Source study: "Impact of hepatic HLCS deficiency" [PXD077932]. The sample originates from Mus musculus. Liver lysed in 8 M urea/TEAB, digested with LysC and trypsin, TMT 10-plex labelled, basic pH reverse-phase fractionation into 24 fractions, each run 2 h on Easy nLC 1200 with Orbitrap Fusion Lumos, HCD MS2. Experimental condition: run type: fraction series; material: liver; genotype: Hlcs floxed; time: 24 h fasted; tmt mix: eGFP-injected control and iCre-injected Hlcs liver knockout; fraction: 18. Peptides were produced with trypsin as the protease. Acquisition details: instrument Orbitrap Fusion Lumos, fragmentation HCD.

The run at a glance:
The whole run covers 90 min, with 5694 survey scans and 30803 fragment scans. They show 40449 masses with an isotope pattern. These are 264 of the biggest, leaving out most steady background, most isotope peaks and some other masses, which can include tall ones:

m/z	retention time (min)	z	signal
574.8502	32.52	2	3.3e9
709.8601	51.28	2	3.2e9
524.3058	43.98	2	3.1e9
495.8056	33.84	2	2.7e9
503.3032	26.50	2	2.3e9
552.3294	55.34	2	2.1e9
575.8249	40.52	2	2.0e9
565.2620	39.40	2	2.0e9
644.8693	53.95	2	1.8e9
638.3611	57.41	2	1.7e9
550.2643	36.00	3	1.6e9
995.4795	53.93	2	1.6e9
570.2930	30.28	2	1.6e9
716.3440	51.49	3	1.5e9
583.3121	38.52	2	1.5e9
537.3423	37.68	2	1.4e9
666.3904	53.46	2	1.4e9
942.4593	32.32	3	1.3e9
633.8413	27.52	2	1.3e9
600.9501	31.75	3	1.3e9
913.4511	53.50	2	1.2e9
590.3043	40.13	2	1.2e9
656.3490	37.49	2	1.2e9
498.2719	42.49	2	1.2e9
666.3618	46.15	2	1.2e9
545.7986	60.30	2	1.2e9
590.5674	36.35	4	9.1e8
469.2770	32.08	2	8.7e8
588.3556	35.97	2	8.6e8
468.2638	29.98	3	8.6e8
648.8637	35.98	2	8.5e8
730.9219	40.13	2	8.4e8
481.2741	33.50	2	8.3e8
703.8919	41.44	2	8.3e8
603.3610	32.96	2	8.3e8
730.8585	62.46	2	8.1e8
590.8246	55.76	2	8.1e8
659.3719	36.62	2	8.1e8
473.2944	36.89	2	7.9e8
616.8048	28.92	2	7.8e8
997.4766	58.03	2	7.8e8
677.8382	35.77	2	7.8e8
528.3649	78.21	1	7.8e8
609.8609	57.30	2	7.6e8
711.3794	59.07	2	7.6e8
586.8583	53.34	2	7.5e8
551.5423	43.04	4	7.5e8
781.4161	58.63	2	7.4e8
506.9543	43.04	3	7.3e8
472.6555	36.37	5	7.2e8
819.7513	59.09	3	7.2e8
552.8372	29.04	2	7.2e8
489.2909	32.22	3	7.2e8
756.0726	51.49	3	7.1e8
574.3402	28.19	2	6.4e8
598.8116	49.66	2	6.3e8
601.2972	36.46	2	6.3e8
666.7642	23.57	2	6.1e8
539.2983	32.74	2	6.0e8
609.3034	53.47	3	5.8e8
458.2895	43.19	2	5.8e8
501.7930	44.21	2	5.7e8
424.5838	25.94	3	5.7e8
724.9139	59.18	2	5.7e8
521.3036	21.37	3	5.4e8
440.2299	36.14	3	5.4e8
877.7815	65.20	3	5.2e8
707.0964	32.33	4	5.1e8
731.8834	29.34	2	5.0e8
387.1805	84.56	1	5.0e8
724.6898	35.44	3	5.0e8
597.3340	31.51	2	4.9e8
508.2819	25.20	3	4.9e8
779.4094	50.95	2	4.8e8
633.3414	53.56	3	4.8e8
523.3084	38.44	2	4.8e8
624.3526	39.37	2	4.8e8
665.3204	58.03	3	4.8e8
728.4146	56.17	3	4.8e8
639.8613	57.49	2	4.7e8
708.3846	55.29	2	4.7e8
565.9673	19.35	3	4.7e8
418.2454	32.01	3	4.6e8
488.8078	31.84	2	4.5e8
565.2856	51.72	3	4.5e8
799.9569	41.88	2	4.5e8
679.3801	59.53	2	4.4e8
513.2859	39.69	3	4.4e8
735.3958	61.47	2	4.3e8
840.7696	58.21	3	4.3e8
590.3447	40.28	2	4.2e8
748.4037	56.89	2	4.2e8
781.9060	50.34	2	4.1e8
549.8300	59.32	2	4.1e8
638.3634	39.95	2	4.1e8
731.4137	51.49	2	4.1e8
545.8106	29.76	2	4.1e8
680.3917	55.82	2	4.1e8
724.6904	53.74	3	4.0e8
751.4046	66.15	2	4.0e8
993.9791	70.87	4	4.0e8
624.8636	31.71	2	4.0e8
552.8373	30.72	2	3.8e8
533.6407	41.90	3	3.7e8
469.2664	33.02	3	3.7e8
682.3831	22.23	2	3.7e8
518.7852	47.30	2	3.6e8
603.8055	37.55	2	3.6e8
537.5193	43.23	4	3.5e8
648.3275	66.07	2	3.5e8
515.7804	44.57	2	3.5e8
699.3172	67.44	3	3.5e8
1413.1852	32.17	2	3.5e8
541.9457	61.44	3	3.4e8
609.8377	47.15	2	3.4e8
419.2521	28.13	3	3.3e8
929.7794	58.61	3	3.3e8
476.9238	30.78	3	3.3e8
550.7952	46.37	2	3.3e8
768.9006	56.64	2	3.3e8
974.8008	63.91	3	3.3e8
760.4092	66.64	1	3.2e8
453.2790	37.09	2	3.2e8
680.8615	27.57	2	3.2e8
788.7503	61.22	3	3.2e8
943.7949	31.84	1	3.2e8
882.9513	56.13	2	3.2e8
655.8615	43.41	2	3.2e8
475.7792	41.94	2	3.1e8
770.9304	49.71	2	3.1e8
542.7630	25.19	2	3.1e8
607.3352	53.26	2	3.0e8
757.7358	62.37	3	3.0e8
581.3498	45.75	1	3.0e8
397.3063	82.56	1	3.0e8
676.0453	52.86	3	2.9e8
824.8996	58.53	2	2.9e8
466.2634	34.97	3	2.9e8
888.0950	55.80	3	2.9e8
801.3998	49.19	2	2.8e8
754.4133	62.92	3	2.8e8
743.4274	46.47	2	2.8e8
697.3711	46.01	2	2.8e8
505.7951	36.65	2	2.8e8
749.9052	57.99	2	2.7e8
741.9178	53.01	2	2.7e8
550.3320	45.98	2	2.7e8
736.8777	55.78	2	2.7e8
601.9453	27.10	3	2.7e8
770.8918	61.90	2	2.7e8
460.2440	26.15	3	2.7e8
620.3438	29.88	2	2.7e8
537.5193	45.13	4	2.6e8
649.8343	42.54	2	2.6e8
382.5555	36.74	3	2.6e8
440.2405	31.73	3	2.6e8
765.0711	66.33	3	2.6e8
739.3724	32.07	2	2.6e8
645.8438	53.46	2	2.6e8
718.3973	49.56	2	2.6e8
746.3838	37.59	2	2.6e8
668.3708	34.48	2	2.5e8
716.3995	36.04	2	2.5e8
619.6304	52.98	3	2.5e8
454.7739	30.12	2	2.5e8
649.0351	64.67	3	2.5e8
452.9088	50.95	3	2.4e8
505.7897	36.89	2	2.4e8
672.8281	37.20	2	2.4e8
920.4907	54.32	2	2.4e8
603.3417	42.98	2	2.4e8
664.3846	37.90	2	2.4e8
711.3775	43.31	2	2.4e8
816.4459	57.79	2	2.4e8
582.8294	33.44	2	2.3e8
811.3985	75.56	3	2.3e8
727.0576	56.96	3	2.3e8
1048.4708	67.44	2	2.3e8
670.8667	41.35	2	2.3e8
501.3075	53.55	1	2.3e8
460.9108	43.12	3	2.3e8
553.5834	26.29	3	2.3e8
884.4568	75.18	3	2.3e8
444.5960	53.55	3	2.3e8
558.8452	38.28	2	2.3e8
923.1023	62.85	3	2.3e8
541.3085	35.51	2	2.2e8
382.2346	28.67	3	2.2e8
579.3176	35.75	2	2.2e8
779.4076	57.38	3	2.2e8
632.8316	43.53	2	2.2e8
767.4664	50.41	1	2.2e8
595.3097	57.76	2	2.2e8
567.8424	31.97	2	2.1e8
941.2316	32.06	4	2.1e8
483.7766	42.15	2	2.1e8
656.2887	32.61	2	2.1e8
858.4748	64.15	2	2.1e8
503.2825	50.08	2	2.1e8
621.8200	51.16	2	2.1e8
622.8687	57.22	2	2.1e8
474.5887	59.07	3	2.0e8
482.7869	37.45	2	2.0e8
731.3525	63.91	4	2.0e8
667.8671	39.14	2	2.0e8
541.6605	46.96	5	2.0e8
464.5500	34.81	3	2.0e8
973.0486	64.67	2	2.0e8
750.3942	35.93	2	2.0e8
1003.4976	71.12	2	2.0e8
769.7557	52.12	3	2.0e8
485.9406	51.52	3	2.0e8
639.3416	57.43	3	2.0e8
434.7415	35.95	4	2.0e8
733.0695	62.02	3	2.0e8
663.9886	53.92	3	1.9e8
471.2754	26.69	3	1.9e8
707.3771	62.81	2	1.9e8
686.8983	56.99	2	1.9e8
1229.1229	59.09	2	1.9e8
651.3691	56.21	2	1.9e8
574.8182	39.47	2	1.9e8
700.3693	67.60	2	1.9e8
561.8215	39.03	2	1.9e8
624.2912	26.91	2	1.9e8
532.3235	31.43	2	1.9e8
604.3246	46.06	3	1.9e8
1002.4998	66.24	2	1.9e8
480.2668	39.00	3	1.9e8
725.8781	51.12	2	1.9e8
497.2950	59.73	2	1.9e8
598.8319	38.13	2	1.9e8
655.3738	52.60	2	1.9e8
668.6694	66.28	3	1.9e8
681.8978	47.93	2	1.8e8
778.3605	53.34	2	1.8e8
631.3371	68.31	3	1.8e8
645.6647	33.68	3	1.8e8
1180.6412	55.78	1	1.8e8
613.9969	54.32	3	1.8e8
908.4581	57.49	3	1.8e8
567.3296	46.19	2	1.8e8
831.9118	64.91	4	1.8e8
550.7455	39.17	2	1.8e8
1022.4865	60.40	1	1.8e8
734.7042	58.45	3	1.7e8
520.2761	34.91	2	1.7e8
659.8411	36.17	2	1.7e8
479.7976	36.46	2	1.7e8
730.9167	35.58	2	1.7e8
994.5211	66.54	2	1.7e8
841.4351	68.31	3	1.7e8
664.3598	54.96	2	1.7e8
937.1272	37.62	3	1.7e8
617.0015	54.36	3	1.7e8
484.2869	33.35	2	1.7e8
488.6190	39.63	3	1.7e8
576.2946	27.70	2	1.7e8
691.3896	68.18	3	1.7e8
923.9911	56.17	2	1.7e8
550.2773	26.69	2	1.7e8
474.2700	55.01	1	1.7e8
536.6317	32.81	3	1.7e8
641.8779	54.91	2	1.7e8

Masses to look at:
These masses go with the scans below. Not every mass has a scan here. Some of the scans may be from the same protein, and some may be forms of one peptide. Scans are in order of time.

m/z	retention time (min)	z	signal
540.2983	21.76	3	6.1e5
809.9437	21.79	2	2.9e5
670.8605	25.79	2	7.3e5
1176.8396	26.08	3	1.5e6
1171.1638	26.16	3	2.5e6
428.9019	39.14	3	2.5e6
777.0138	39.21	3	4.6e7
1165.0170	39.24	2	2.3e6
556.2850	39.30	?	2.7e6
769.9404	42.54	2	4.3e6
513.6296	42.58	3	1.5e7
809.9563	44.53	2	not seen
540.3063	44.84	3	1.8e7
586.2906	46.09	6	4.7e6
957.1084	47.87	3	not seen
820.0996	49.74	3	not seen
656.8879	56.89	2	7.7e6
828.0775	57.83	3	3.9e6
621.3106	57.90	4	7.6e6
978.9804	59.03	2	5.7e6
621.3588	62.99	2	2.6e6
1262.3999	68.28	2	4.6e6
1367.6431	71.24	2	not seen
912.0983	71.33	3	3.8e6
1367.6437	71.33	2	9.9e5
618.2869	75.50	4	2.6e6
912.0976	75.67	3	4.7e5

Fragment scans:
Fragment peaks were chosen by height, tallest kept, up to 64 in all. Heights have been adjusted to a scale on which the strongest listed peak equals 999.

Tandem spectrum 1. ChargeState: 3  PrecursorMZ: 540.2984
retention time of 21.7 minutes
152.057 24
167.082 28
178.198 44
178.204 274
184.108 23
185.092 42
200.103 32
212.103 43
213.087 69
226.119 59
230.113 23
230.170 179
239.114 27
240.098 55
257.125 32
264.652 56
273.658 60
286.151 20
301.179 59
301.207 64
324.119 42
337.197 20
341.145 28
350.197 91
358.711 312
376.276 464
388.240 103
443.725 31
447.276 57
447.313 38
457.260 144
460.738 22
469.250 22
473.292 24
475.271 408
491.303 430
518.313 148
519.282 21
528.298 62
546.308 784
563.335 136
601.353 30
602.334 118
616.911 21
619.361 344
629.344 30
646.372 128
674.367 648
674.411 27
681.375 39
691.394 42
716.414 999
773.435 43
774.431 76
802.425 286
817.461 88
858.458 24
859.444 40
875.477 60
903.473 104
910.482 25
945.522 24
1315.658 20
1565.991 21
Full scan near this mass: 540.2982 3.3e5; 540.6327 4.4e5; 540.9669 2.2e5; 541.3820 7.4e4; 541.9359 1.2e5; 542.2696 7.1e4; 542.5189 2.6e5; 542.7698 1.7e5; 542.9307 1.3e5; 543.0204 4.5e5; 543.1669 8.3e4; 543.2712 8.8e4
Fragment ions: internal AQ = 200.103, internal QT-H2O = 212.103, internal PQ = 226.119, internal QT = 230.113, cleaved tag = 230.170, internal QQ = 257.125, y3-H2O++ = 301.179, b1 = 301.207, internal PQD = 341.145, y4-NH3++ = 350.197, y4++ = 358.711, y1 = 376.276, b2 = 388.240, a3 = 447.276, b3-H2O = 457.260, y2-H2O = 473.292, b3 = 475.271, y2 = 491.303, a4 = 518.313, b4-H2O = 528.298, b4 = 546.308, y3-H2O = 601.353, y3-NH3 = 602.334, y3 = 619.361, a5 = 646.372, b5 = 674.367, y4 = 716.414, a6 = 774.431, b6 = 802.425, y5 = 817.461, a7 = 875.477, b7 = 903.473, y6 = 945.522
Best candidate: (+229.16)-ASSAQQTPQDK(+229.16), 99%
From: Molybdenum cofactor sulfurase (Mocos, Q14CH1)

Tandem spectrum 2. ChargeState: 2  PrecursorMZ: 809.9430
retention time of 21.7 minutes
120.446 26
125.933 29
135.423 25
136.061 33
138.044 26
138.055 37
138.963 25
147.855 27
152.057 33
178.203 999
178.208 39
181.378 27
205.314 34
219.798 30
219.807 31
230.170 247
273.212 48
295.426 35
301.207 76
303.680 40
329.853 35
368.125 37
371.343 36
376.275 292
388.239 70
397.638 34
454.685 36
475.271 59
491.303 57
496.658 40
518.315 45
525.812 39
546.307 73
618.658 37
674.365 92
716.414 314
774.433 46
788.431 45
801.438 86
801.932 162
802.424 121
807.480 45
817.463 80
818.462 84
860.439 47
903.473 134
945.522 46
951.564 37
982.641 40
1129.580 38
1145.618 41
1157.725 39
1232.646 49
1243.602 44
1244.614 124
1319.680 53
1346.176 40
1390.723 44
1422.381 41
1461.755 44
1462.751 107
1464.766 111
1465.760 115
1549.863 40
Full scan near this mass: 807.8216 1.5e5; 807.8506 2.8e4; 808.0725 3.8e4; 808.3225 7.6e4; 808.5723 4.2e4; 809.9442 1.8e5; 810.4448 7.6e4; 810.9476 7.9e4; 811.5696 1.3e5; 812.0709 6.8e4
Same neutral mass as scan 1, in a different charge state and at about the same time. Shared peaks include scan 1's b5, b6, b7, y1, y2, y4, y5 and y6.
Fragment ions: cleaved tag = 230.170, a1 = 273.212, b1 = 301.207, y1 = 376.275, b2 = 388.239, b3 = 475.271, y2 = 491.303, a4 = 518.315, b4 = 546.307, b5 = 674.365, y4 = 716.414, a6 = 774.433, b6 = 802.424, y5 = 817.463, y5 isotope = 818.462, b7 = 903.473, y6 = 945.522, b10 = 1243.602
Best candidate: (+229.16)-ASSAQQTPQDK(+229.16), 99%
From: Molybdenum cofactor sulfurase (Mocos, Q14CH1)

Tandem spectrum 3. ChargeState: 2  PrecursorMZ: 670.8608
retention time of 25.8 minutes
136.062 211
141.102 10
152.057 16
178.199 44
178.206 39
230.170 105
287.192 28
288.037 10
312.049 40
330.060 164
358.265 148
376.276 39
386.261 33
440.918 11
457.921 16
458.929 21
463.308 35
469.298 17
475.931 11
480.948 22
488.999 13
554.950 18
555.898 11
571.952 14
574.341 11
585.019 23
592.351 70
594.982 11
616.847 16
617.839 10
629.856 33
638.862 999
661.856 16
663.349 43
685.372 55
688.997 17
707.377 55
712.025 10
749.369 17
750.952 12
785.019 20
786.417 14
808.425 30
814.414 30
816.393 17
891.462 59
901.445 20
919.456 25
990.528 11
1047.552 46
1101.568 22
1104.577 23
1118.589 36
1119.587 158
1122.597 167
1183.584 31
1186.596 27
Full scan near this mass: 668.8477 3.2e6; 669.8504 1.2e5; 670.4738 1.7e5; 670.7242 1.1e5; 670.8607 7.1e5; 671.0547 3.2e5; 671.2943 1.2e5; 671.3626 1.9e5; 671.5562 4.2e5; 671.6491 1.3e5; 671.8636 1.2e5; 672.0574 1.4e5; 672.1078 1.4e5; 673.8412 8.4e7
Fragment ions: cleaved tag = 230.170, b1 = 287.192, a2 = 358.265, y1 = 376.276, b2 = 386.261, y2 = 463.308, b3-CH4SO = 469.298, y3-H2O = 574.341, y3 = 592.351, precursor-CH4SO++ = 638.862, precursor-H2O++ = 661.856, b5-CH4SO = 685.372, y4 = 707.377, b5 = 749.369, y5 = 808.425, b6-CH4SO = 814.414, y6-CH4SO = 891.462, b7-CH4SO = 901.445, y7-CH4SO = 990.528
Best candidate: (+229.16)-GVM(+15.99)TDESK(+229.16), 99%
From: Dedicator of cytokinesis protein 2 (Dock2, Q8C3J5)

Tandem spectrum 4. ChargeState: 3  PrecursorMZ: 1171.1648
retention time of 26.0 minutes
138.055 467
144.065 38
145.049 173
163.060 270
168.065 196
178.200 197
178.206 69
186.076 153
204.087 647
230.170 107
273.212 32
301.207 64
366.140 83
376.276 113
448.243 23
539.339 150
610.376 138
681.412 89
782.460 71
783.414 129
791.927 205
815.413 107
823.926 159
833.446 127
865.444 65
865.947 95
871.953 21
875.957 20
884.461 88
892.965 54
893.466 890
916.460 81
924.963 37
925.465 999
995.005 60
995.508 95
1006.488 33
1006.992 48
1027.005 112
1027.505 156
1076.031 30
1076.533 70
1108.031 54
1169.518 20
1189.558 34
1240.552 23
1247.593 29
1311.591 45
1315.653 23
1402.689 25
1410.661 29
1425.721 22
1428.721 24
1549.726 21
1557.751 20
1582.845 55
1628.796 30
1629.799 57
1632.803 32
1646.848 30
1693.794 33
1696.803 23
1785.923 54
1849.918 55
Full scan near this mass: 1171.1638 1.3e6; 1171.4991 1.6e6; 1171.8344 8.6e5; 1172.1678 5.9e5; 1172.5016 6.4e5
Fragment ions: oxonium HexNAc fragment = 138.055, oxonium HexNAc fragment = 144.065, oxonium HexNAc-2H2O = 168.065, oxonium HexNAc-H2O = 186.076, oxonium HexNAc = 204.087, cleaved tag = 230.170, a1 = 273.212, b1 = 301.207, oxonium HexHexNAc = 366.140, y1 = 376.276, b2 = 448.243, y2 = 539.339, y3 = 610.376, y4 = 681.412, y5 = 782.460, Y0++ = 823.926, Y1++ = 925.465, Y2++ = 1027.005, Y2++ isotope = 1027.505, Y3++ = 1108.031, Y0 = 1646.848, Y1 = 1849.918
Best candidate: (+229.16)-AM(+15.99)SSN(+1864.63)ETAAYK(+229.16), 90%
From: Dolichyl-diphosphooligosaccharide--protein glycosyltransferase subunit STT3B (Stt3b, Q3TDQ1)

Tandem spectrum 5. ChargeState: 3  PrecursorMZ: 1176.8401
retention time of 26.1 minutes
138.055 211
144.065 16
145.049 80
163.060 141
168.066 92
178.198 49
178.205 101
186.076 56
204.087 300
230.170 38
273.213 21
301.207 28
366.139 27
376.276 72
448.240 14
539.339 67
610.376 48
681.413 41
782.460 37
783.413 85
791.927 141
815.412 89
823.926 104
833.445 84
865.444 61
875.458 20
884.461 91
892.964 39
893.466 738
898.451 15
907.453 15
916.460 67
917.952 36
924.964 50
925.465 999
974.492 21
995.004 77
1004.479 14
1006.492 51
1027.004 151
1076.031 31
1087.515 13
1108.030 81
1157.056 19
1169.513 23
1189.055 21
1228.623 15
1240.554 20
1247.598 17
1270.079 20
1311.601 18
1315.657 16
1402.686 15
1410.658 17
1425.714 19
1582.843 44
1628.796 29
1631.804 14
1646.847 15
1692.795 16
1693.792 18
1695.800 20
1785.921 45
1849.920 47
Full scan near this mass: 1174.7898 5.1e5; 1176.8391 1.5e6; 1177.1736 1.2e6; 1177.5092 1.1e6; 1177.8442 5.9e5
Fragment ions: oxonium HexNAc fragment = 138.055, oxonium HexNAc fragment = 144.065, oxonium HexNAc-2H2O = 168.066, oxonium HexNAc-H2O = 186.076, oxonium HexNAc = 204.087, cleaved tag = 230.170, a1 = 273.213, b1 = 301.207, oxonium HexHexNAc = 366.139, y1 = 376.276, b2 = 448.240, y2 = 539.339, y3 = 610.376, y4 = 681.413, y5 = 782.460, Y0++ = 823.926, Y1++ = 925.465, Y2++ = 1027.004, Y3++ = 1108.030, Y4++ = 1189.055, Y5++ = 1270.079, Y0 = 1646.847, Y1 = 1849.920
Best candidate: (+229.16)-AM(+15.99)SSNETAAYK(+229.16) carrying about 1882 Da of N-glycan of unsettled composition, 90%
From: Dolichyl-diphosphooligosaccharide--protein glycosyltransferase subunit STT3B (Stt3b, Q3TDQ1)

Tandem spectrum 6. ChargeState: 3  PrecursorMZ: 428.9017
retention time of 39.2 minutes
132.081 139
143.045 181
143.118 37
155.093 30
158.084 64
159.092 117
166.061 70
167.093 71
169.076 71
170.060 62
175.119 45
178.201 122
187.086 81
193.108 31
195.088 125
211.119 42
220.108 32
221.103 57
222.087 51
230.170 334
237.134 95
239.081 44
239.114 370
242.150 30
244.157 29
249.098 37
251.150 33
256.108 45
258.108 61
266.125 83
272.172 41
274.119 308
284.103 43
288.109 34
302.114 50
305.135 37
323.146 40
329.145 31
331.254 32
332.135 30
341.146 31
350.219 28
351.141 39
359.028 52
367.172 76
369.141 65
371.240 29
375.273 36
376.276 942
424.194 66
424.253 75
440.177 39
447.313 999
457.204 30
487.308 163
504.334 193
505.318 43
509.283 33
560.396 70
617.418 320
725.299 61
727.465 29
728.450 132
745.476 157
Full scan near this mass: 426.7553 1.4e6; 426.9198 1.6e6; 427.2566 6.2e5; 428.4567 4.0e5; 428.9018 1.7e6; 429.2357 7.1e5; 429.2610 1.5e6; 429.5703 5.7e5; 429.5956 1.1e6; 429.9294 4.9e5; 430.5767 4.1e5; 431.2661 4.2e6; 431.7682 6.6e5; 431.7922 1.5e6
Fragment ions: immonium W = 159.092, internal TH-CO = 211.119, internal TH-H2O = 221.103, cleaved tag = 230.170, internal TH = 239.114, internal GIA = 242.150, internal HQ = 266.125, a2 = 274.119, b2-H2O = 284.103, b2 = 302.114, internal HQG = 323.146, internal THQ = 367.172, y1 = 376.276, internal THQG = 424.194, y2 = 447.313, y3 = 560.396, y4 = 617.418, b6 = 725.299, y5-NH3 = 728.450, y5 = 745.476
Best candidate: DWTHQGIAK(+229.16), 99%
From: Phosphatidate phosphatase LPIN1 (Lpin1, Q91ZP3)

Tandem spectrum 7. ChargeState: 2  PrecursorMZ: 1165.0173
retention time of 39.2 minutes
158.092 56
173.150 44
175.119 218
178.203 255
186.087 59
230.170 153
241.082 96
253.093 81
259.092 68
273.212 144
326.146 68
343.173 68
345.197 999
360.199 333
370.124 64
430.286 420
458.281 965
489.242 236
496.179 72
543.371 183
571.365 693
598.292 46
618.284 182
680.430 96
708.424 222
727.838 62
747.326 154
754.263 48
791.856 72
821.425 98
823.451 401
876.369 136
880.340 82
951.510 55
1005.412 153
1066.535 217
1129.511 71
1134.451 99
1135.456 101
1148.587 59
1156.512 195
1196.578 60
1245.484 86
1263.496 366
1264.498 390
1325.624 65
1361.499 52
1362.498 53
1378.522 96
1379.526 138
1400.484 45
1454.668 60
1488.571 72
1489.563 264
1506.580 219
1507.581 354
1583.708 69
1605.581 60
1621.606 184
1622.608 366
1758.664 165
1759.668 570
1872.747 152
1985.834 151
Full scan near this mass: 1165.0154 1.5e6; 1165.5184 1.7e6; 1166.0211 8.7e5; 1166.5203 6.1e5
Fragment ions: y1-NH3 = 158.092, y1 = 175.119, internal GQ = 186.087, cleaved tag = 230.170, internal EE-H2O = 241.082, internal HD = 253.093, internal EE = 259.092, y3-NH3 = 343.173, b1 = 345.197, y3 = 360.199, a2 = 430.286, b2 = 458.281, y4 = 489.242, internal HDQD = 496.179, a3 = 543.371, b3 = 571.365, b8++ = 598.292, y5 = 618.284, a4 = 680.430, b4 = 708.424, y6 = 747.326, b11++ = 791.856, b5 = 823.451, y7 = 876.369, b6 = 951.510, y8 = 1005.412, b7 = 1066.535, y9 = 1134.451, y9 isotope = 1135.456, precursor-NH3++ = 1156.512, y10-H2O = 1245.484, y10 = 1263.496, y10 isotope = 1264.498, y11-NH3 = 1361.499, y11-NH3 isotope = 1362.498, y11 = 1378.522, y11 isotope = 1379.526, y12-H2O = 1488.571, y12-NH3 = 1489.563, y12 = 1506.580, y12 isotope = 1507.581, y13 = 1621.606, y14 = 1758.664
Best candidate: (+229.16)-DLIHDQDEEEEEEEGQR, 99%
From: NSFL1 cofactor p47 (Nsfl1c, Q9CZ44)

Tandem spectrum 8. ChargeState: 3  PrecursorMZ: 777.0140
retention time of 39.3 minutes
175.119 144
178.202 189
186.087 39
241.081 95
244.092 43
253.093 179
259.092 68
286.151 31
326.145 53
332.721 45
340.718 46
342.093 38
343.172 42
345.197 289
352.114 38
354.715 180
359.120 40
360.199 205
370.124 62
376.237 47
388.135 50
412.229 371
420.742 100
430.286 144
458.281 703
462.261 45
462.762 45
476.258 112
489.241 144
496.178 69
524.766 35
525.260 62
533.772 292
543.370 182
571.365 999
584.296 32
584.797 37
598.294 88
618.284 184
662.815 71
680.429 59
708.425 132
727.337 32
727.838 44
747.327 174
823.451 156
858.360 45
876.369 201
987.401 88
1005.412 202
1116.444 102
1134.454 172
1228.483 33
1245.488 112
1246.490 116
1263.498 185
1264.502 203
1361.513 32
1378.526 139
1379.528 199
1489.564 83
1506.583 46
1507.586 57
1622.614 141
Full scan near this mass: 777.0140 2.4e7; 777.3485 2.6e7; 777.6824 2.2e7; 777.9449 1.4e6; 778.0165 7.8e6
Same neutral mass as scan 7, at another charge and at about the same time. The peaks in common include that scan's y5, y6, y7, y8, y9, y10, y11 and y12.
Fragment ions: y1 = 175.119, internal GQ = 186.087, internal EE-H2O = 241.081, internal DQ = 244.092, internal HD = 253.093, internal EE = 259.092, y2-NH3 = 286.151, y3-NH3 = 343.172, b1 = 345.197, b4++ = 354.715, internal DQD = 359.120, y3 = 360.199, internal EEE-H2O = 370.124, internal EEE = 388.135, b5++ = 412.229, a2 = 430.286, b2 = 458.281, b6++ = 476.258, y4 = 489.241, internal HDQD = 496.178, b7-H2O++ = 524.766, b7-NH3++ = 525.260, b7++ = 533.772, a3 = 543.370, b3 = 571.365, b8++ = 598.294, y5 = 618.284, b9++ = 662.815, a4 = 680.429, b4 = 708.425, b10++ = 727.337, b10++ isotope = 727.838, y6 = 747.327, b5 = 823.451, y7-H2O = 858.360, y7 = 876.369, y8-H2O = 987.401, y8 = 1005.412, y9-H2O = 1116.444, y9 = 1134.454, y10-H2O = 1245.488, y10-H2O isotope = 1246.490, y10 = 1263.498, y10 isotope = 1264.502, y11 = 1378.526, y11 isotope = 1379.528, y12-NH3 = 1489.564, y12 = 1506.583, y12 isotope = 1507.586
Best candidate: (+229.16)-DLIHDQDEEEEEEEGQR, 99%
From: NSFL1 cofactor p47 (Nsfl1c, Q9CZ44)

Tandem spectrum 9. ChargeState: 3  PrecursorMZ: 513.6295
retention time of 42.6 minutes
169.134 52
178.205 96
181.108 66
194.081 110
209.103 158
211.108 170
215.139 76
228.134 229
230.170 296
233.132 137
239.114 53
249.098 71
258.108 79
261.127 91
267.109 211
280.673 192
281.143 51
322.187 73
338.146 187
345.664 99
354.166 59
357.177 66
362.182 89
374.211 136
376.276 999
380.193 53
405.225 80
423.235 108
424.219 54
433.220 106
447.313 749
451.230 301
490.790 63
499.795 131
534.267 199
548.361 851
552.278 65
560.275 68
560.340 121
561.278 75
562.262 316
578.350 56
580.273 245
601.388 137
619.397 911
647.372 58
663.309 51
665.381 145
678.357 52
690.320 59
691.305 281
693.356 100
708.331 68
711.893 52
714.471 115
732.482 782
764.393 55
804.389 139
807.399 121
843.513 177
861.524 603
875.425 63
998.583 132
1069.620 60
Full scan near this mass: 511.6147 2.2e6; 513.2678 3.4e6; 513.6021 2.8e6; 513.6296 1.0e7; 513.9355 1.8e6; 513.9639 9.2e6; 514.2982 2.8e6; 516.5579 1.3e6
Fragment ions: internal AH-CO = 181.108, internal AH = 209.103, b2-NH3 = 211.108, b2 = 228.134, cleaved tag = 230.170, internal HE-CO = 239.114, internal HE-H2O = 249.098, internal QE = 258.108, internal HE = 267.109, internal LAH = 322.187, internal AHE = 338.146, b3 = 357.177, internal HEL-H2O = 362.182, y1 = 376.276, internal HEL = 380.193, y2 = 447.313, internal ELAH = 451.230, y7-H2O++ = 490.790, y7++ = 499.795, y3 = 548.361, y4-H2O = 601.388, y4 = 619.397, y10-H2O++ = 647.372, b6 = 678.357, y11-NH3++ = 711.893, y5-H2O = 714.471, y5 = 732.482, b7 = 807.399, y6-H2O = 843.513, y6 = 861.524, y7 = 998.583, y8 = 1069.620
Best candidate: VQELAHELATAK(+229.16), 99%
From: Peroxisomal membrane protein PEX14 (Pex14, Q9R0A0)

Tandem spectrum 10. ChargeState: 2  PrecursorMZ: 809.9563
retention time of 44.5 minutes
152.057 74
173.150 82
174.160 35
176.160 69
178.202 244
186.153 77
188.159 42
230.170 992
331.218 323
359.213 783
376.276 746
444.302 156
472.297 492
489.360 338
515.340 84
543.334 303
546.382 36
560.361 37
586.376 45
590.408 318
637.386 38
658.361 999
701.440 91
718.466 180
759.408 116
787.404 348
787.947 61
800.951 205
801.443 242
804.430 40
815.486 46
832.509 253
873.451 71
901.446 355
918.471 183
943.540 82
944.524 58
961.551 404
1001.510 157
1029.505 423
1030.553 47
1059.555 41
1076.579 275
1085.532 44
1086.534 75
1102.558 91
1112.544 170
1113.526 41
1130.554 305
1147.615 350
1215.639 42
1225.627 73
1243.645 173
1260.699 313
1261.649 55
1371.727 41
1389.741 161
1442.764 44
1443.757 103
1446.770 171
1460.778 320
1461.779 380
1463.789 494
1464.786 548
Fragment ions: cleaved tag = 230.170, a1 = 331.218, b1 = 359.213, y1 = 376.276, a2 = 444.302, b2 = 472.297, y2 = 489.360, a3 = 515.340, b3 = 543.334, y3 = 590.408, b4 = 658.361, y4-NH3 = 701.440, y4 = 718.466, a5 = 759.408, b5 = 787.404, precursor-H2O++ = 800.951, precursor-NH3++ = 801.443, y5-NH3 = 815.486, y5 = 832.509, a6 = 873.451, b6 = 901.446, y6-H2O = 943.540, y6-NH3 = 944.524, y6 = 961.551, a7 = 1001.510, b7 = 1029.505, y7-NH3 = 1059.555, y7 = 1076.579, a8 = 1102.558, b8-H2O = 1112.544, b8-NH3 = 1113.526, b8 = 1130.554, y8 = 1147.615, a9 = 1215.639, b9-H2O = 1225.627, b9 = 1243.645, y9 = 1260.699
Best candidate: (+229.16)-ELADENQTLK(+229.16), 99%
From: NSFL1 cofactor p47 (Nsfl1c, Q9CZ44)

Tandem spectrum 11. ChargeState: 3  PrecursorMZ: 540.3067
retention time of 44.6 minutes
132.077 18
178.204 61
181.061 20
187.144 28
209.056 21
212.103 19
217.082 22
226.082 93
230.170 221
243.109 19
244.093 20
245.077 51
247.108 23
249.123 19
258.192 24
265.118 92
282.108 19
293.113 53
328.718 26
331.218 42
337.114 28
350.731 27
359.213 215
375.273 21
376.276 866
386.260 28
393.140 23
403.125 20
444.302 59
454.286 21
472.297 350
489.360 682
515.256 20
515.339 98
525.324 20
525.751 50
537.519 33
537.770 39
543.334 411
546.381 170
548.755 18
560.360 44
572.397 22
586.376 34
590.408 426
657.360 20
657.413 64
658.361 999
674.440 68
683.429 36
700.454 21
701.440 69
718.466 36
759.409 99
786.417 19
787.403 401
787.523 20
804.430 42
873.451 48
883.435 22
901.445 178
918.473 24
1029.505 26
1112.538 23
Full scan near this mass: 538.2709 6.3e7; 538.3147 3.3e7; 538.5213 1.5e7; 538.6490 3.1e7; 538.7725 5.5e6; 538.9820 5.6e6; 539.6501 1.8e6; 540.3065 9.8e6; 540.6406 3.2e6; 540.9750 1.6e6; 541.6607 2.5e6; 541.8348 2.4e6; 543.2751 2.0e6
The same neutral mass as scan 10, at another charge and at about the same time. The peaks in common include scan 10's b4, b5, b6, b7, y1, y2, y3 and y4.
Fragment ions: internal DE-CO = 217.082, internal EN-H2O = 226.082, cleaved tag = 230.170, internal NQ = 243.109, internal EN = 244.093, internal DE = 245.077, a1 = 331.218, y4-H2O++ = 350.731, b1 = 359.213, y1 = 376.276, a2 = 444.302, b2-H2O = 454.286, b2 = 472.297, y2 = 489.360, a3 = 515.339, b3-H2O = 525.324, b3 = 543.334, y3-H2O = 572.397, y3 = 590.408, b4 = 658.361, y4-H2O = 700.454, y4-NH3 = 701.440, y4 = 718.466, a5 = 759.409, b5 = 787.403, a6 = 873.451, b6-H2O = 883.435, b6 = 901.445, b7 = 1029.505, b8-H2O = 1112.538
Best candidate: (+229.16)-ELADENQTLK(+229.16), 99%
From: NSFL1 cofactor p47 (Nsfl1c, Q9CZ44)

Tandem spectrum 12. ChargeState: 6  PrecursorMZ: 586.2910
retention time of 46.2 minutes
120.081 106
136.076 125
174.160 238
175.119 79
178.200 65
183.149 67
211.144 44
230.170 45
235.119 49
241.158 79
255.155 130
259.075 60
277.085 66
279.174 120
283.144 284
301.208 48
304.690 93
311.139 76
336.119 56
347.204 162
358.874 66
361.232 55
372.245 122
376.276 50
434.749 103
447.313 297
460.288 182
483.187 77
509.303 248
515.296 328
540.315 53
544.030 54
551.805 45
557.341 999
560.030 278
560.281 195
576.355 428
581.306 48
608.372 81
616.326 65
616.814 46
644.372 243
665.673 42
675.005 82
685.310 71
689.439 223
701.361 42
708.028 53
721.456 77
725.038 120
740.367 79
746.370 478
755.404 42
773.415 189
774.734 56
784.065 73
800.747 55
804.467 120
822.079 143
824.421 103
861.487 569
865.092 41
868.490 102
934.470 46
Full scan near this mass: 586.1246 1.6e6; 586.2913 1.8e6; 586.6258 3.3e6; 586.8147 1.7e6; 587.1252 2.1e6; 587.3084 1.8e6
Fragment ions: y1 = 175.119, internal PL-CO = 183.149, internal PL = 211.144, cleaved tag = 230.170, internal PH = 235.119, b3++ = 255.155, internal EM(+15.99)-H2O = 259.075, internal EM(+15.99) = 277.085, y5++ = 279.174, b1 = 301.208, b4++ = 304.690, y3 = 347.204, b5++ = 361.232, b2 = 372.245, b6++ = 434.749, y4 = 460.288, b3 = 509.303, y5-NH3 = 540.315, b8++ = 551.805, y5 = 557.341, b4 = 608.372, b9++ = 616.326, y6 = 644.372, b16+++ = 675.005, b11-H2O++ = 701.361, b17+++ = 708.028, b5 = 721.456, b18+++ = 746.370, y7-H2O = 755.404, y7 = 773.415, b19+++ = 784.065, b20+++ = 822.079, b13++ = 824.421, b21+++ = 865.092, b6 = 868.490, b15-H2O++ = 934.470
Best candidate: (+229.16)-AAHVLM(+15.99)PHESTVEHTHVDINEM(+15.99)ESPLATR, 99%
From: Cytosolic purine 5'-nucleotidase (Nt5c2, Q3V1L4)

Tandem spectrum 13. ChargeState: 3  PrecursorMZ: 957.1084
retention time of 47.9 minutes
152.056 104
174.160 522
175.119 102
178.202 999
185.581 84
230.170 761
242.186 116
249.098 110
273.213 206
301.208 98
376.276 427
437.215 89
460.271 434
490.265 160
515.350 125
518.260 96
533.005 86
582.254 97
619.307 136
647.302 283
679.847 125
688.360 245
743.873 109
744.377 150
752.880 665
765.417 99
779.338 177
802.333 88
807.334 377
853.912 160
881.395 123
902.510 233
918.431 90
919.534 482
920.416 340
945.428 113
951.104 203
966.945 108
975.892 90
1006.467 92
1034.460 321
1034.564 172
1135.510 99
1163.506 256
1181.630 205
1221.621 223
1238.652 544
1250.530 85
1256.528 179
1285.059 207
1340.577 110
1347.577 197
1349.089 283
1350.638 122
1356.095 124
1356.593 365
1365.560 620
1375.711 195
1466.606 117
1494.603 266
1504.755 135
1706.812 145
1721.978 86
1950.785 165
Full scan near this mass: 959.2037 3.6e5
Fragment ions: cleaved tag = 230.170, a1 = 273.213, b1 = 301.208, y1 = 376.276, y5++ = 460.271, a3 = 490.265, y2-NH3 = 515.350, b3 = 518.260, a4 = 619.307, b4 = 647.302, y9-NH3++ = 679.847, y9++ = 688.360, y10-H2O++ = 743.873, y10-H2O++ isotope = 744.377, y10++ = 752.880, a5 = 779.338, b5 = 807.334, y12++ = 853.912, y5-NH3 = 902.510, y13++ = 918.431, y5 = 919.534, b6 = 920.416, precursor-H2O+++ = 951.104, y14-NH3++ = 966.945, b15++ = 975.892, a7 = 1006.467, b7 = 1034.460, y6 = 1034.564, a8 = 1135.510, b8 = 1163.506, y7 = 1181.630, y8-NH3 = 1221.621, y8 = 1238.652, b9 = 1250.530, y19++ = 1285.059, b10 = 1365.560, y9 = 1375.711, a11 = 1466.606, b11 = 1494.603, y10 = 1504.755, y12 = 1706.812, b15 = 1950.785
Best candidate: (+229.16)-AGC(+57.02)EC(+57.02)LNESDEHGFDNC(+57.02)LRK(+229.16), 99%
From: Thioredoxin-like protein 1 (Txnl1, Q8CDN6)

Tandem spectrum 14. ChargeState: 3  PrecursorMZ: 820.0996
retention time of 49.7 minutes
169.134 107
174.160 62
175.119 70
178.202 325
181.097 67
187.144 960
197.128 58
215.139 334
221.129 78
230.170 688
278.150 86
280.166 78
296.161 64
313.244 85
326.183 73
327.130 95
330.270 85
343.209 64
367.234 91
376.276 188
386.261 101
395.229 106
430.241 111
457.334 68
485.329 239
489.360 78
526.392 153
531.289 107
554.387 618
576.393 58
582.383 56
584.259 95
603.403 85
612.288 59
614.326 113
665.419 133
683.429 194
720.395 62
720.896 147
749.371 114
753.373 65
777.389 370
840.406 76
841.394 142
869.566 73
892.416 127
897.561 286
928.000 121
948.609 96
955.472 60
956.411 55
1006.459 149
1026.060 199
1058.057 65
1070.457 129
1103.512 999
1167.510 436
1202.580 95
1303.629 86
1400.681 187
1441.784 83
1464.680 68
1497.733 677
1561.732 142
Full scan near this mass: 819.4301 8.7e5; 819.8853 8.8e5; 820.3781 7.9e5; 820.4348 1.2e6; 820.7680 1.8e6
Fragment ions: y1 = 175.119, a2 = 187.144, b2-H2O = 197.128, b2 = 215.139, cleaved tag = 230.170, internal PPT-H2O = 278.150, internal PPT = 296.161, y3-NH3 = 326.183, internal PND = 327.130, y3 = 343.209, internal PPTV = 395.229, y4 = 430.241, y5 = 531.289, internal PVK(+229.16) = 554.387, y10++ = 584.259, y6-CH4SO = 614.326, internal EPVK(+229.16) = 683.429, y7-CH4SO = 777.389, y7 = 841.394, a6 = 869.566, y8-CH4SO = 892.416, b6 = 897.561, y8 = 956.411, y9-CH4SO = 1006.459, y17-CH4SO++ = 1026.060, y17++ = 1058.057, y9 = 1070.457, y10-CH4SO = 1103.512, y10 = 1167.510, y11-CH4SO = 1202.580, y12-CH4SO = 1303.629, y13-CH4SO = 1400.681, y13 = 1464.680, y14-CH4SO = 1497.733, y14 = 1561.732
Best candidate: TLEPVK(+229.16)PPTVPNDYM(+15.99)TSPAR, 99%
From: Abl interactor 1 (Abi1, Q8CBW3)

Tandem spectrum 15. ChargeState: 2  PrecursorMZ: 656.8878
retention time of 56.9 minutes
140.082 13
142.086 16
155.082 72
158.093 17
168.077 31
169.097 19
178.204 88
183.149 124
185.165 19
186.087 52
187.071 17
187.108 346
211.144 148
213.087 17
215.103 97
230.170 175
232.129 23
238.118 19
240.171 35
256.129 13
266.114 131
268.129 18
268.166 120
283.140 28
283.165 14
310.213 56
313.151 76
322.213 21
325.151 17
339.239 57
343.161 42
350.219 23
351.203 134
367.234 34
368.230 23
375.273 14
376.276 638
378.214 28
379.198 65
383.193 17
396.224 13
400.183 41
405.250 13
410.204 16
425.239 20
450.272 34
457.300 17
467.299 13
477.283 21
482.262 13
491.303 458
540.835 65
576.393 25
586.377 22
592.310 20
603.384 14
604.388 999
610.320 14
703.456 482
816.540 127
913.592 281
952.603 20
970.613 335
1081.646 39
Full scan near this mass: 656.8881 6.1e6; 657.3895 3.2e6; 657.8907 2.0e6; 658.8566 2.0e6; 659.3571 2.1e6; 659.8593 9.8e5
Fragment ions: internal GP = 155.082, internal QG-CO = 158.093, internal PL-CO = 183.149, internal QG = 186.087, a2 = 187.108, internal PL = 211.144, b2 = 215.103, cleaved tag = 230.170, internal GPL = 268.166, internal QGP = 283.140, internal PLV = 310.213, b3-H2O = 325.151, b3 = 343.161, internal GPLV = 367.234, y1 = 376.276, internal QGPL = 396.224, b4 = 400.183, y6++ = 457.300, y2 = 491.303, y8-H2O++ = 540.835, y3-H2O = 586.377, b6-H2O = 592.310, y3 = 604.388, b6 = 610.320, y4 = 703.456, y5 = 816.540, y6 = 913.592, y7-H2O = 952.603, y7 = 970.613, y8-NH3 = 1081.646
Best candidate: DVQGPLVLDK(+229.16), 99%
From: Complex I intermediate-associated protein 30, mitochondrial (Ndufaf1, Q9CWX2)

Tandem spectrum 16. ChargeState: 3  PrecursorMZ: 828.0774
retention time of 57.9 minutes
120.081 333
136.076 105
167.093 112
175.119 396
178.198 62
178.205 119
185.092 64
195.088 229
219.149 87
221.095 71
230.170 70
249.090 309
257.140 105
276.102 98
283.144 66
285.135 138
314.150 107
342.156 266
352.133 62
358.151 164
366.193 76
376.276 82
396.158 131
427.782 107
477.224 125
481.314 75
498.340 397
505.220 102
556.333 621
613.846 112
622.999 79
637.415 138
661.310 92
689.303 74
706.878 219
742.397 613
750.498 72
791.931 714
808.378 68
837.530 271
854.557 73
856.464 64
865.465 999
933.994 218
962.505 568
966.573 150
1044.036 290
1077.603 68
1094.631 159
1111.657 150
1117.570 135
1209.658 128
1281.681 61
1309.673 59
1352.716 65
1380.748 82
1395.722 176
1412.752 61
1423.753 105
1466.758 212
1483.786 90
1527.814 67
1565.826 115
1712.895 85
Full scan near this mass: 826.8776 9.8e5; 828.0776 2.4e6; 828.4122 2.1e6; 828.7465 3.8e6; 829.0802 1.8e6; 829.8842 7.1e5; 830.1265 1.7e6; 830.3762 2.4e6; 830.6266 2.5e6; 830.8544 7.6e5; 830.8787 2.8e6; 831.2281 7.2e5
Fragment ions: immonium F = 120.081, immonium Y = 136.076, internal GH-CO = 167.093, y1 = 175.119, b2-CH4SO = 185.092, internal GH = 195.088, a2 = 221.095, b2 = 249.090, internal HF-CO = 257.140, internal HF = 285.135, internal GHF = 342.156, internal YGH = 358.151, b3 = 396.158, y7++ = 427.782, y4-NH3 = 481.314, y4 = 498.340, internal FYGH = 505.220, y9++ = 556.333, y10++ = 613.846, y5-NH3 = 637.415, b6-CH4SO = 689.303, y12++ = 706.878, y13++ = 742.397, y6-NH3 = 750.498, y14++ = 791.931, y7-NH3 = 837.530, y7 = 854.557, y15-H2O++ = 856.464, y15++ = 865.465, y16++ = 933.994, y17++ = 962.505, y8-NH3 = 966.573, y18++ = 1044.036, y9-NH3 = 1094.631, y9 = 1111.657, y19++ = 1117.570, y10-NH3 = 1209.658, y12-NH3 = 1395.722, y12 = 1412.752, y13-NH3 = 1466.758, y13 = 1483.786, y14-NH3 = 1565.826, y15-NH3 = 1712.895
Best candidate: M(+15.99)TFYGHFVAGEDQESIRPLIR, 99%
From: Proline dehydrogenase 1, mitochondrial (Prodh, Q9WU79)

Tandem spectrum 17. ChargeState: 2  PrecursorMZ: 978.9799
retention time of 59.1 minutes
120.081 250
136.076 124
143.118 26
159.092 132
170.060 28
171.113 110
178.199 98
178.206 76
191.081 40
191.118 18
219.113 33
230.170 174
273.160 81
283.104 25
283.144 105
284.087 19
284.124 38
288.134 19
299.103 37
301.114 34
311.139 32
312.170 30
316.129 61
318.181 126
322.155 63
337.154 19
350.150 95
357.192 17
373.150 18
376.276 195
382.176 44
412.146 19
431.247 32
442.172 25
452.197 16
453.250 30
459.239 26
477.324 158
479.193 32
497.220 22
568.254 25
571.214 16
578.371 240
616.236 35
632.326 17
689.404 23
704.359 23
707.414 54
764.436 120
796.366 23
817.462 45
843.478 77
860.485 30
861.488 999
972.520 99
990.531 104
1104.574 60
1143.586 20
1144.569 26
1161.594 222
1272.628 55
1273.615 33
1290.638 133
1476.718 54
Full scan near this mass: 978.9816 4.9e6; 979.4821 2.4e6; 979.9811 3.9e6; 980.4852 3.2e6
Fragment ions: immonium F = 120.081, immonium Y = 136.076, a2 = 143.118, immonium W = 159.092, b2 = 171.113, internal AF-CO = 191.118, internal AF = 219.113, cleaved tag = 230.170, internal EGN-H2O = 283.104, internal FY-CO = 283.144, internal EPG = 284.124, internal WE-CO = 288.134, internal EGN = 301.114, internal FY = 311.139, internal WE = 316.129, b3 = 318.181, internal YW-CO = 322.155, internal YW = 350.150, internal WEG = 373.150, y1 = 376.276, internal AFY = 382.176, y2 = 477.324, internal YWE = 479.193, internal FYW = 497.220, internal AFYW = 568.254, y3 = 578.371, y4-H2O = 689.404, y4 = 707.414, y5 = 764.436, b6 = 796.366, y6-H2O = 843.478, y6 = 861.488, y7-H2O = 972.520, y7 = 990.531, y8 = 1104.574, y9-H2O = 1143.586, y9-NH3 = 1144.569, y9 = 1161.594, y10-H2O = 1272.628, y10-NH3 = 1273.615, y10 = 1290.638, y11 = 1476.718
Best candidate: VAFYWEGNEPGETTK(+229.16), 99%
From: Acetyl-coenzyme A synthetase, cytoplasmic (Acss2, Q9QXG4)

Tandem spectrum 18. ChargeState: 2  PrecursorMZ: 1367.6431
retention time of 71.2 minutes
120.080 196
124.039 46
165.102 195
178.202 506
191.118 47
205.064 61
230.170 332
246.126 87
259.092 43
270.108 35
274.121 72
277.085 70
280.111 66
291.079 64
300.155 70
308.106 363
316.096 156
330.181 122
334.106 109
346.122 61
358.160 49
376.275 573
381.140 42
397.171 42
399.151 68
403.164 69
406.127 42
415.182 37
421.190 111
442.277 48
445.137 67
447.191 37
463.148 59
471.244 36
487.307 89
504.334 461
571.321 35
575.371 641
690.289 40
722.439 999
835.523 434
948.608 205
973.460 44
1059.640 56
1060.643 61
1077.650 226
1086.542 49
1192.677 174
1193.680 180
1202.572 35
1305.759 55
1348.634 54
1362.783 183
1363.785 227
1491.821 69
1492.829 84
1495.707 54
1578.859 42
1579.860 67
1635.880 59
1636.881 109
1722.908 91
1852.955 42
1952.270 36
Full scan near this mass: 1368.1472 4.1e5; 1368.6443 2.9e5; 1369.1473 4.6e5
Fragment ions: immonium F = 120.080, internal GM(+15.99) = 205.064, cleaved tag = 230.170, internal C(+57.02)L-CO = 246.126, internal EE = 259.092, internal C(+57.02)L = 274.121, internal M(+15.99)E = 277.085, a2 = 280.111, internal LEG = 300.155, b2 = 308.106, internal EGM(+15.99)-H2O = 316.096, internal EGM(+15.99) = 334.106, internal EES = 346.122, internal LDE = 358.160, y1 = 376.275, internal C(+57.02)LE = 403.164, internal M(+15.99)EE = 406.127, internal EGLD = 415.182, b3 = 421.190, internal LEGM(+15.99) = 447.191, internal EGM(+15.99)E = 463.148, internal LDEL = 471.244, y2-NH3 = 487.307, y2 = 504.334, y3 = 575.371, b6-CH4SO = 690.289, y4 = 722.439, y5 = 835.523, y6 = 948.608, y7-H2O = 1059.640, y7-H2O isotope = 1060.643, y7 = 1077.650, y8 = 1192.677, y8 isotope = 1193.680, y9 = 1305.759, y10 = 1362.783, y10 isotope = 1363.785, y11 = 1491.821, y11 isotope = 1492.829, y12 = 1578.859, y12 isotope = 1579.860, y13 = 1635.880, y13 isotope = 1636.881, y14 = 1722.908
Best candidate: FC(+57.02)LEGM(+15.99)EESGSEGLDELIFAQK(+229.16), 99%
From: Cytosolic non-specific dipeptidase (Cndp2, Q9D1A2)

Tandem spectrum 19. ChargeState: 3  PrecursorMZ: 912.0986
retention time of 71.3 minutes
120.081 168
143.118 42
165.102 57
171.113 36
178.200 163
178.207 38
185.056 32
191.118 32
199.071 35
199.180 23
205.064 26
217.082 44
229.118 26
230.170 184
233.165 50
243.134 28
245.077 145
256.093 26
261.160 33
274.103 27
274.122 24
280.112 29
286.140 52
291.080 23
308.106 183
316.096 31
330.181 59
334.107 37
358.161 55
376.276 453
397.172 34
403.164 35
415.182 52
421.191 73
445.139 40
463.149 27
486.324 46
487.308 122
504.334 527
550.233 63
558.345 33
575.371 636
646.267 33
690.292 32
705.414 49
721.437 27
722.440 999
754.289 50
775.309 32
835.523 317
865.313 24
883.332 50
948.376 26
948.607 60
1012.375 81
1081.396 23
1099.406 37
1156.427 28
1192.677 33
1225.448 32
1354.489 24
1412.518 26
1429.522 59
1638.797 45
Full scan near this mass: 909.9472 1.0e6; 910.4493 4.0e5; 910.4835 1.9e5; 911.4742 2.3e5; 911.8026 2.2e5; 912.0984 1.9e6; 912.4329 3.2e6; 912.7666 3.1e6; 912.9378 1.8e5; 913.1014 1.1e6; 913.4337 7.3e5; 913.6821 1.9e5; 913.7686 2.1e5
Same neutral mass as scan 18, at another charge and at about the same time. Shared peaks include scan 18's b3, y1, y2, y3, y4, y5, y6 and y8.
Fragment ions: immonium F = 120.081, internal GL-CO = 143.118, internal GL = 171.113, internal ES-H2O = 199.071, internal GM(+15.99) = 205.064, internal ES = 217.082, internal LD = 229.118, cleaved tag = 230.170, internal IF-CO = 233.165, internal LE = 243.134, internal DE = 245.077, internal ESG-H2O = 256.093, internal IF = 261.160, internal ESG = 274.103, internal C(+57.02)L = 274.122, a2 = 280.112, internal GLD = 286.140, b2 = 308.106, internal EGM(+15.99)-H2O = 316.096, internal EGM(+15.99) = 334.107, internal LDE = 358.161, y1 = 376.276, internal C(+57.02)LE = 403.164, internal EGLD = 415.182, b3 = 421.191, internal EGM(+15.99)E = 463.149, y2-H2O = 486.324, y2-NH3 = 487.308, y2 = 504.334, b4 = 550.233, y3-NH3 = 558.345, y3 = 575.371, b6-CH4SO = 690.292, y4-NH3 = 705.414, y4 = 722.440, b6 = 754.289, y5 = 835.523, b7-H2O = 865.313, b7 = 883.332, b8-CH4SO = 948.376, y6 = 948.607, b8 = 1012.375, b9-H2O = 1081.396, b9 = 1099.406, b10 = 1156.427, y8 = 1192.677, b11-H2O = 1225.448, b12-H2O = 1354.489, b13 = 1429.522
Best candidate: FC(+57.02)LEGM(+15.99)EESGSEGLDELIFAQK(+229.16), 99%
From: Cytosolic non-specific dipeptidase (Cndp2, Q9D1A2)

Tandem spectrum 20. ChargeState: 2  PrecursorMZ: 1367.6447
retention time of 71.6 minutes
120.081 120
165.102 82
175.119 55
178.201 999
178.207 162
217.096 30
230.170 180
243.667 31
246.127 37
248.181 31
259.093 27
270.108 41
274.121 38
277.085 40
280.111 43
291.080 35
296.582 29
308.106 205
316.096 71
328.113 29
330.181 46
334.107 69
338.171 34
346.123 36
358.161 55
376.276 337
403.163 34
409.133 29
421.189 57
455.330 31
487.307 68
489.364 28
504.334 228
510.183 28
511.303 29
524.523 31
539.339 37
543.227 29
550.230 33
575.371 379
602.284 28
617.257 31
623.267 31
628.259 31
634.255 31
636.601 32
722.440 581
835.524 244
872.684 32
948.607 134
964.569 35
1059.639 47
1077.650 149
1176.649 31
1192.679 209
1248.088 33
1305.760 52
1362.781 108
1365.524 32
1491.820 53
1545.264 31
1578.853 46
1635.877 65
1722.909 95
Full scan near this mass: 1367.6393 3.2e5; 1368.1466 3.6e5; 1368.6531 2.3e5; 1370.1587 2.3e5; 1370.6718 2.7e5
Same neutral mass as scan 19, at another charge and at about the same time. The peaks in common include that scan's b4, y1, y2, y3, y4, y5, y6 and y8.
Fragment ions: immonium F = 120.081, cleaved tag = 230.170, internal C(+57.02)L-CO = 246.127, internal EE = 259.093, internal C(+57.02)L = 274.121, internal M(+15.99)E = 277.085, a2 = 280.111, b2 = 308.106, internal EGM(+15.99)-H2O = 316.096, internal EES-H2O = 328.113, internal EGM(+15.99) = 334.107, internal EES = 346.123, internal LDE = 358.161, y1 = 376.276, internal C(+57.02)LE = 403.163, b3 = 421.189, y2-NH3 = 487.307, y2 = 504.334, b4 = 550.230, y3 = 575.371, y4 = 722.440, y5 = 835.524, y6 = 948.607, y7-H2O = 1059.639, y7 = 1077.650, y8 = 1192.679, y9 = 1305.760, y10 = 1362.781, b13-CH4SO = 1365.524, y11 = 1491.820, y12 = 1578.853, y13 = 1635.877, y14 = 1722.909
Best candidate: FC(+57.02)LEGM(+15.99)EESGSEGLDELIFAQK(+229.16), 99%
From: Cytosolic non-specific dipeptidase (Cndp2, Q9D1A2)

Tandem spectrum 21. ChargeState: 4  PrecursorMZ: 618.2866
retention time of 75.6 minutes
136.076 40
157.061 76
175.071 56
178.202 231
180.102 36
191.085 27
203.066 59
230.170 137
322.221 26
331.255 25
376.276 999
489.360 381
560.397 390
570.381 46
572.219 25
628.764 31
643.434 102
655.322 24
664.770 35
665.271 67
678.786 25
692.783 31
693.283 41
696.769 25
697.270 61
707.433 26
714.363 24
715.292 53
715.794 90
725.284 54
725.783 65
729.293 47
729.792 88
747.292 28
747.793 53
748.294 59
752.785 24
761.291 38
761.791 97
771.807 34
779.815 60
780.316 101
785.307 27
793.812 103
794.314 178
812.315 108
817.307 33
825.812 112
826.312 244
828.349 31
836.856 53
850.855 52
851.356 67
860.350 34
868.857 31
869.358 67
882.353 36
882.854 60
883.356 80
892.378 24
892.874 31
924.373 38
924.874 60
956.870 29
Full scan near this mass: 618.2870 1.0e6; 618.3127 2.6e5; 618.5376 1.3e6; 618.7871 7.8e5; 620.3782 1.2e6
Fragment ions: none
Best candidate: no peptide assigned

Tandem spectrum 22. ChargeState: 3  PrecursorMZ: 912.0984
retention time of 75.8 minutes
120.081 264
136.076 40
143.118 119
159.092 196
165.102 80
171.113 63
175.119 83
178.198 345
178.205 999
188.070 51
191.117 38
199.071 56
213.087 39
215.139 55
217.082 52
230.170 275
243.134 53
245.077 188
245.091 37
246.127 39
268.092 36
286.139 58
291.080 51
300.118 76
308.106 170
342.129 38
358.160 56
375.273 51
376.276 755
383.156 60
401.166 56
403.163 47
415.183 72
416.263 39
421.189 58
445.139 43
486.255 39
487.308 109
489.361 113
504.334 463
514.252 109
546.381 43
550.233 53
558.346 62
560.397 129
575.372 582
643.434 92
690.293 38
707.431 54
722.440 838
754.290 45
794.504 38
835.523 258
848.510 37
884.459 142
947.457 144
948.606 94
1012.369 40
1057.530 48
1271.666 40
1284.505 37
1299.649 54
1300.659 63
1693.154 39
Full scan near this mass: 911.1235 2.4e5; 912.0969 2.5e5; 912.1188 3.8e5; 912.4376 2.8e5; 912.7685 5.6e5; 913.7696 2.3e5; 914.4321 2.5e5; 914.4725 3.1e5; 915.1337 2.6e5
Same precursor as scan 19, but 5 min later. The peaks in common include scan 19's b6, b8, y1, y2, y3, y4, y5 and y6.
Fragment ions: immonium F = 120.081, internal GL-CO = 143.118, internal GL = 171.113, internal ES-H2O = 199.071, internal LE-CO = 215.139, internal ES = 217.082, cleaved tag = 230.170, internal LE = 243.134, internal DE = 245.077, internal GLD = 286.139, b2 = 308.106, internal LDE = 358.160, y1 = 376.276, internal C(+57.02)LE = 403.163, internal EGLD = 415.183, b3 = 421.189, y2-NH3 = 487.308, y2 = 504.334, b4 = 550.233, y3-NH3 = 558.346, y3 = 575.372, b6-CH4SO = 690.293, y4 = 722.440, b6 = 754.290, y5 = 835.523, y6 = 948.606, b8 = 1012.369
Best candidate: FC(+57.02)LEGM(+15.99)EESGSEGLDELIFAQK(+229.16), 99%
From: Cytosolic non-specific dipeptidase (Cndp2, Q9D1A2)

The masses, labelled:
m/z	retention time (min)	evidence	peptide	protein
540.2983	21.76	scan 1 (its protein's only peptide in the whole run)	(+229.16)-ASSAQQTPQDK(+229.16)	Mocos (rests on one peptide)
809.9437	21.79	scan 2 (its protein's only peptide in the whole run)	(+229.16)-ASSAQQTPQDK(+229.16)	Mocos (rests on one peptide)
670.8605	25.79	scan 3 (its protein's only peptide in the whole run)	(+229.16)-GVM(+15.99)TDESK(+229.16)	Dock2 (rests on one peptide)
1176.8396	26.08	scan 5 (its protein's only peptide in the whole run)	(+229.16)-AM(+15.99)SSNETAAYK(+229.16) with an N-glycan of about 1882 Da, composition not settled	Stt3b (rests on one peptide)
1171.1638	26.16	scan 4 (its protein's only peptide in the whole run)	(+229.16)-AM(+15.99)SSN(+1864.63)ETAAYK(+229.16)	Stt3b (rests on one peptide)
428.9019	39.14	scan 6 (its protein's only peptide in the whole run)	DWTHQGIAK(+229.16)	Lpin1 (rests on one peptide)
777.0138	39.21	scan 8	(+229.16)-DLIHDQDEEEEEEEGQR	Nsfl1c
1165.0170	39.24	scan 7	(+229.16)-DLIHDQDEEEEEEEGQR	Nsfl1c
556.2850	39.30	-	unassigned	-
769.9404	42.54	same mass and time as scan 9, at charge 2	VQELAHELATAK(+229.16)	Pex14
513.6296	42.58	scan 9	VQELAHELATAK(+229.16)	Pex14
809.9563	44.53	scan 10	(+229.16)-ELADENQTLK(+229.16)	Nsfl1c
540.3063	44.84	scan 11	(+229.16)-ELADENQTLK(+229.16)	Nsfl1c
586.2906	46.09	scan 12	(+229.16)-AAHVLM(+15.99)PHESTVEHTHVDINEM(+15.99)ESPLATR	Nt5c2
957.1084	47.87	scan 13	(+229.16)-AGC(+57.02)EC(+57.02)LNESDEHGFDNC(+57.02)LRK(+229.16)	Txnl1
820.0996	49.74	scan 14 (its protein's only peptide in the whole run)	TLEPVK(+229.16)PPTVPNDYM(+15.99)TSPAR	Abi1 (rests on one peptide)
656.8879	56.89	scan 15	DVQGPLVLDK(+229.16)	Ndufaf1
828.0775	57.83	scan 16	M(+15.99)TFYGHFVAGEDQESIRPLIR	Prodh
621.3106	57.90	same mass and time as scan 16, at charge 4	M(+15.99)TFYGHFVAGEDQESIRPLIR	Prodh
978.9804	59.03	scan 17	VAFYWEGNEPGETTK(+229.16)	Acss2
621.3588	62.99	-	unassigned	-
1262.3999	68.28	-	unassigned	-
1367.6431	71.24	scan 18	FC(+57.02)LEGM(+15.99)EESGSEGLDELIFAQK(+229.16)	Cndp2
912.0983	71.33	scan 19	FC(+57.02)LEGM(+15.99)EESGSEGLDELIFAQK(+229.16)	Cndp2
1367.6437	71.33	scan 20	FC(+57.02)LEGM(+15.99)EESGSEGLDELIFAQK(+229.16)	Cndp2
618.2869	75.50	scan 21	unassigned	-
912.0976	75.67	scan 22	FC(+57.02)LEGM(+15.99)EESGSEGLDELIFAQK(+229.16)	Cndp2

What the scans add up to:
- Scans 7, 8, 10 and 11: 2 peptides of NSFL1 cofactor p47 (Nsfl1c, Q9CZ44). These scans cover residues 77-93 and 347-356 of its 370 residues.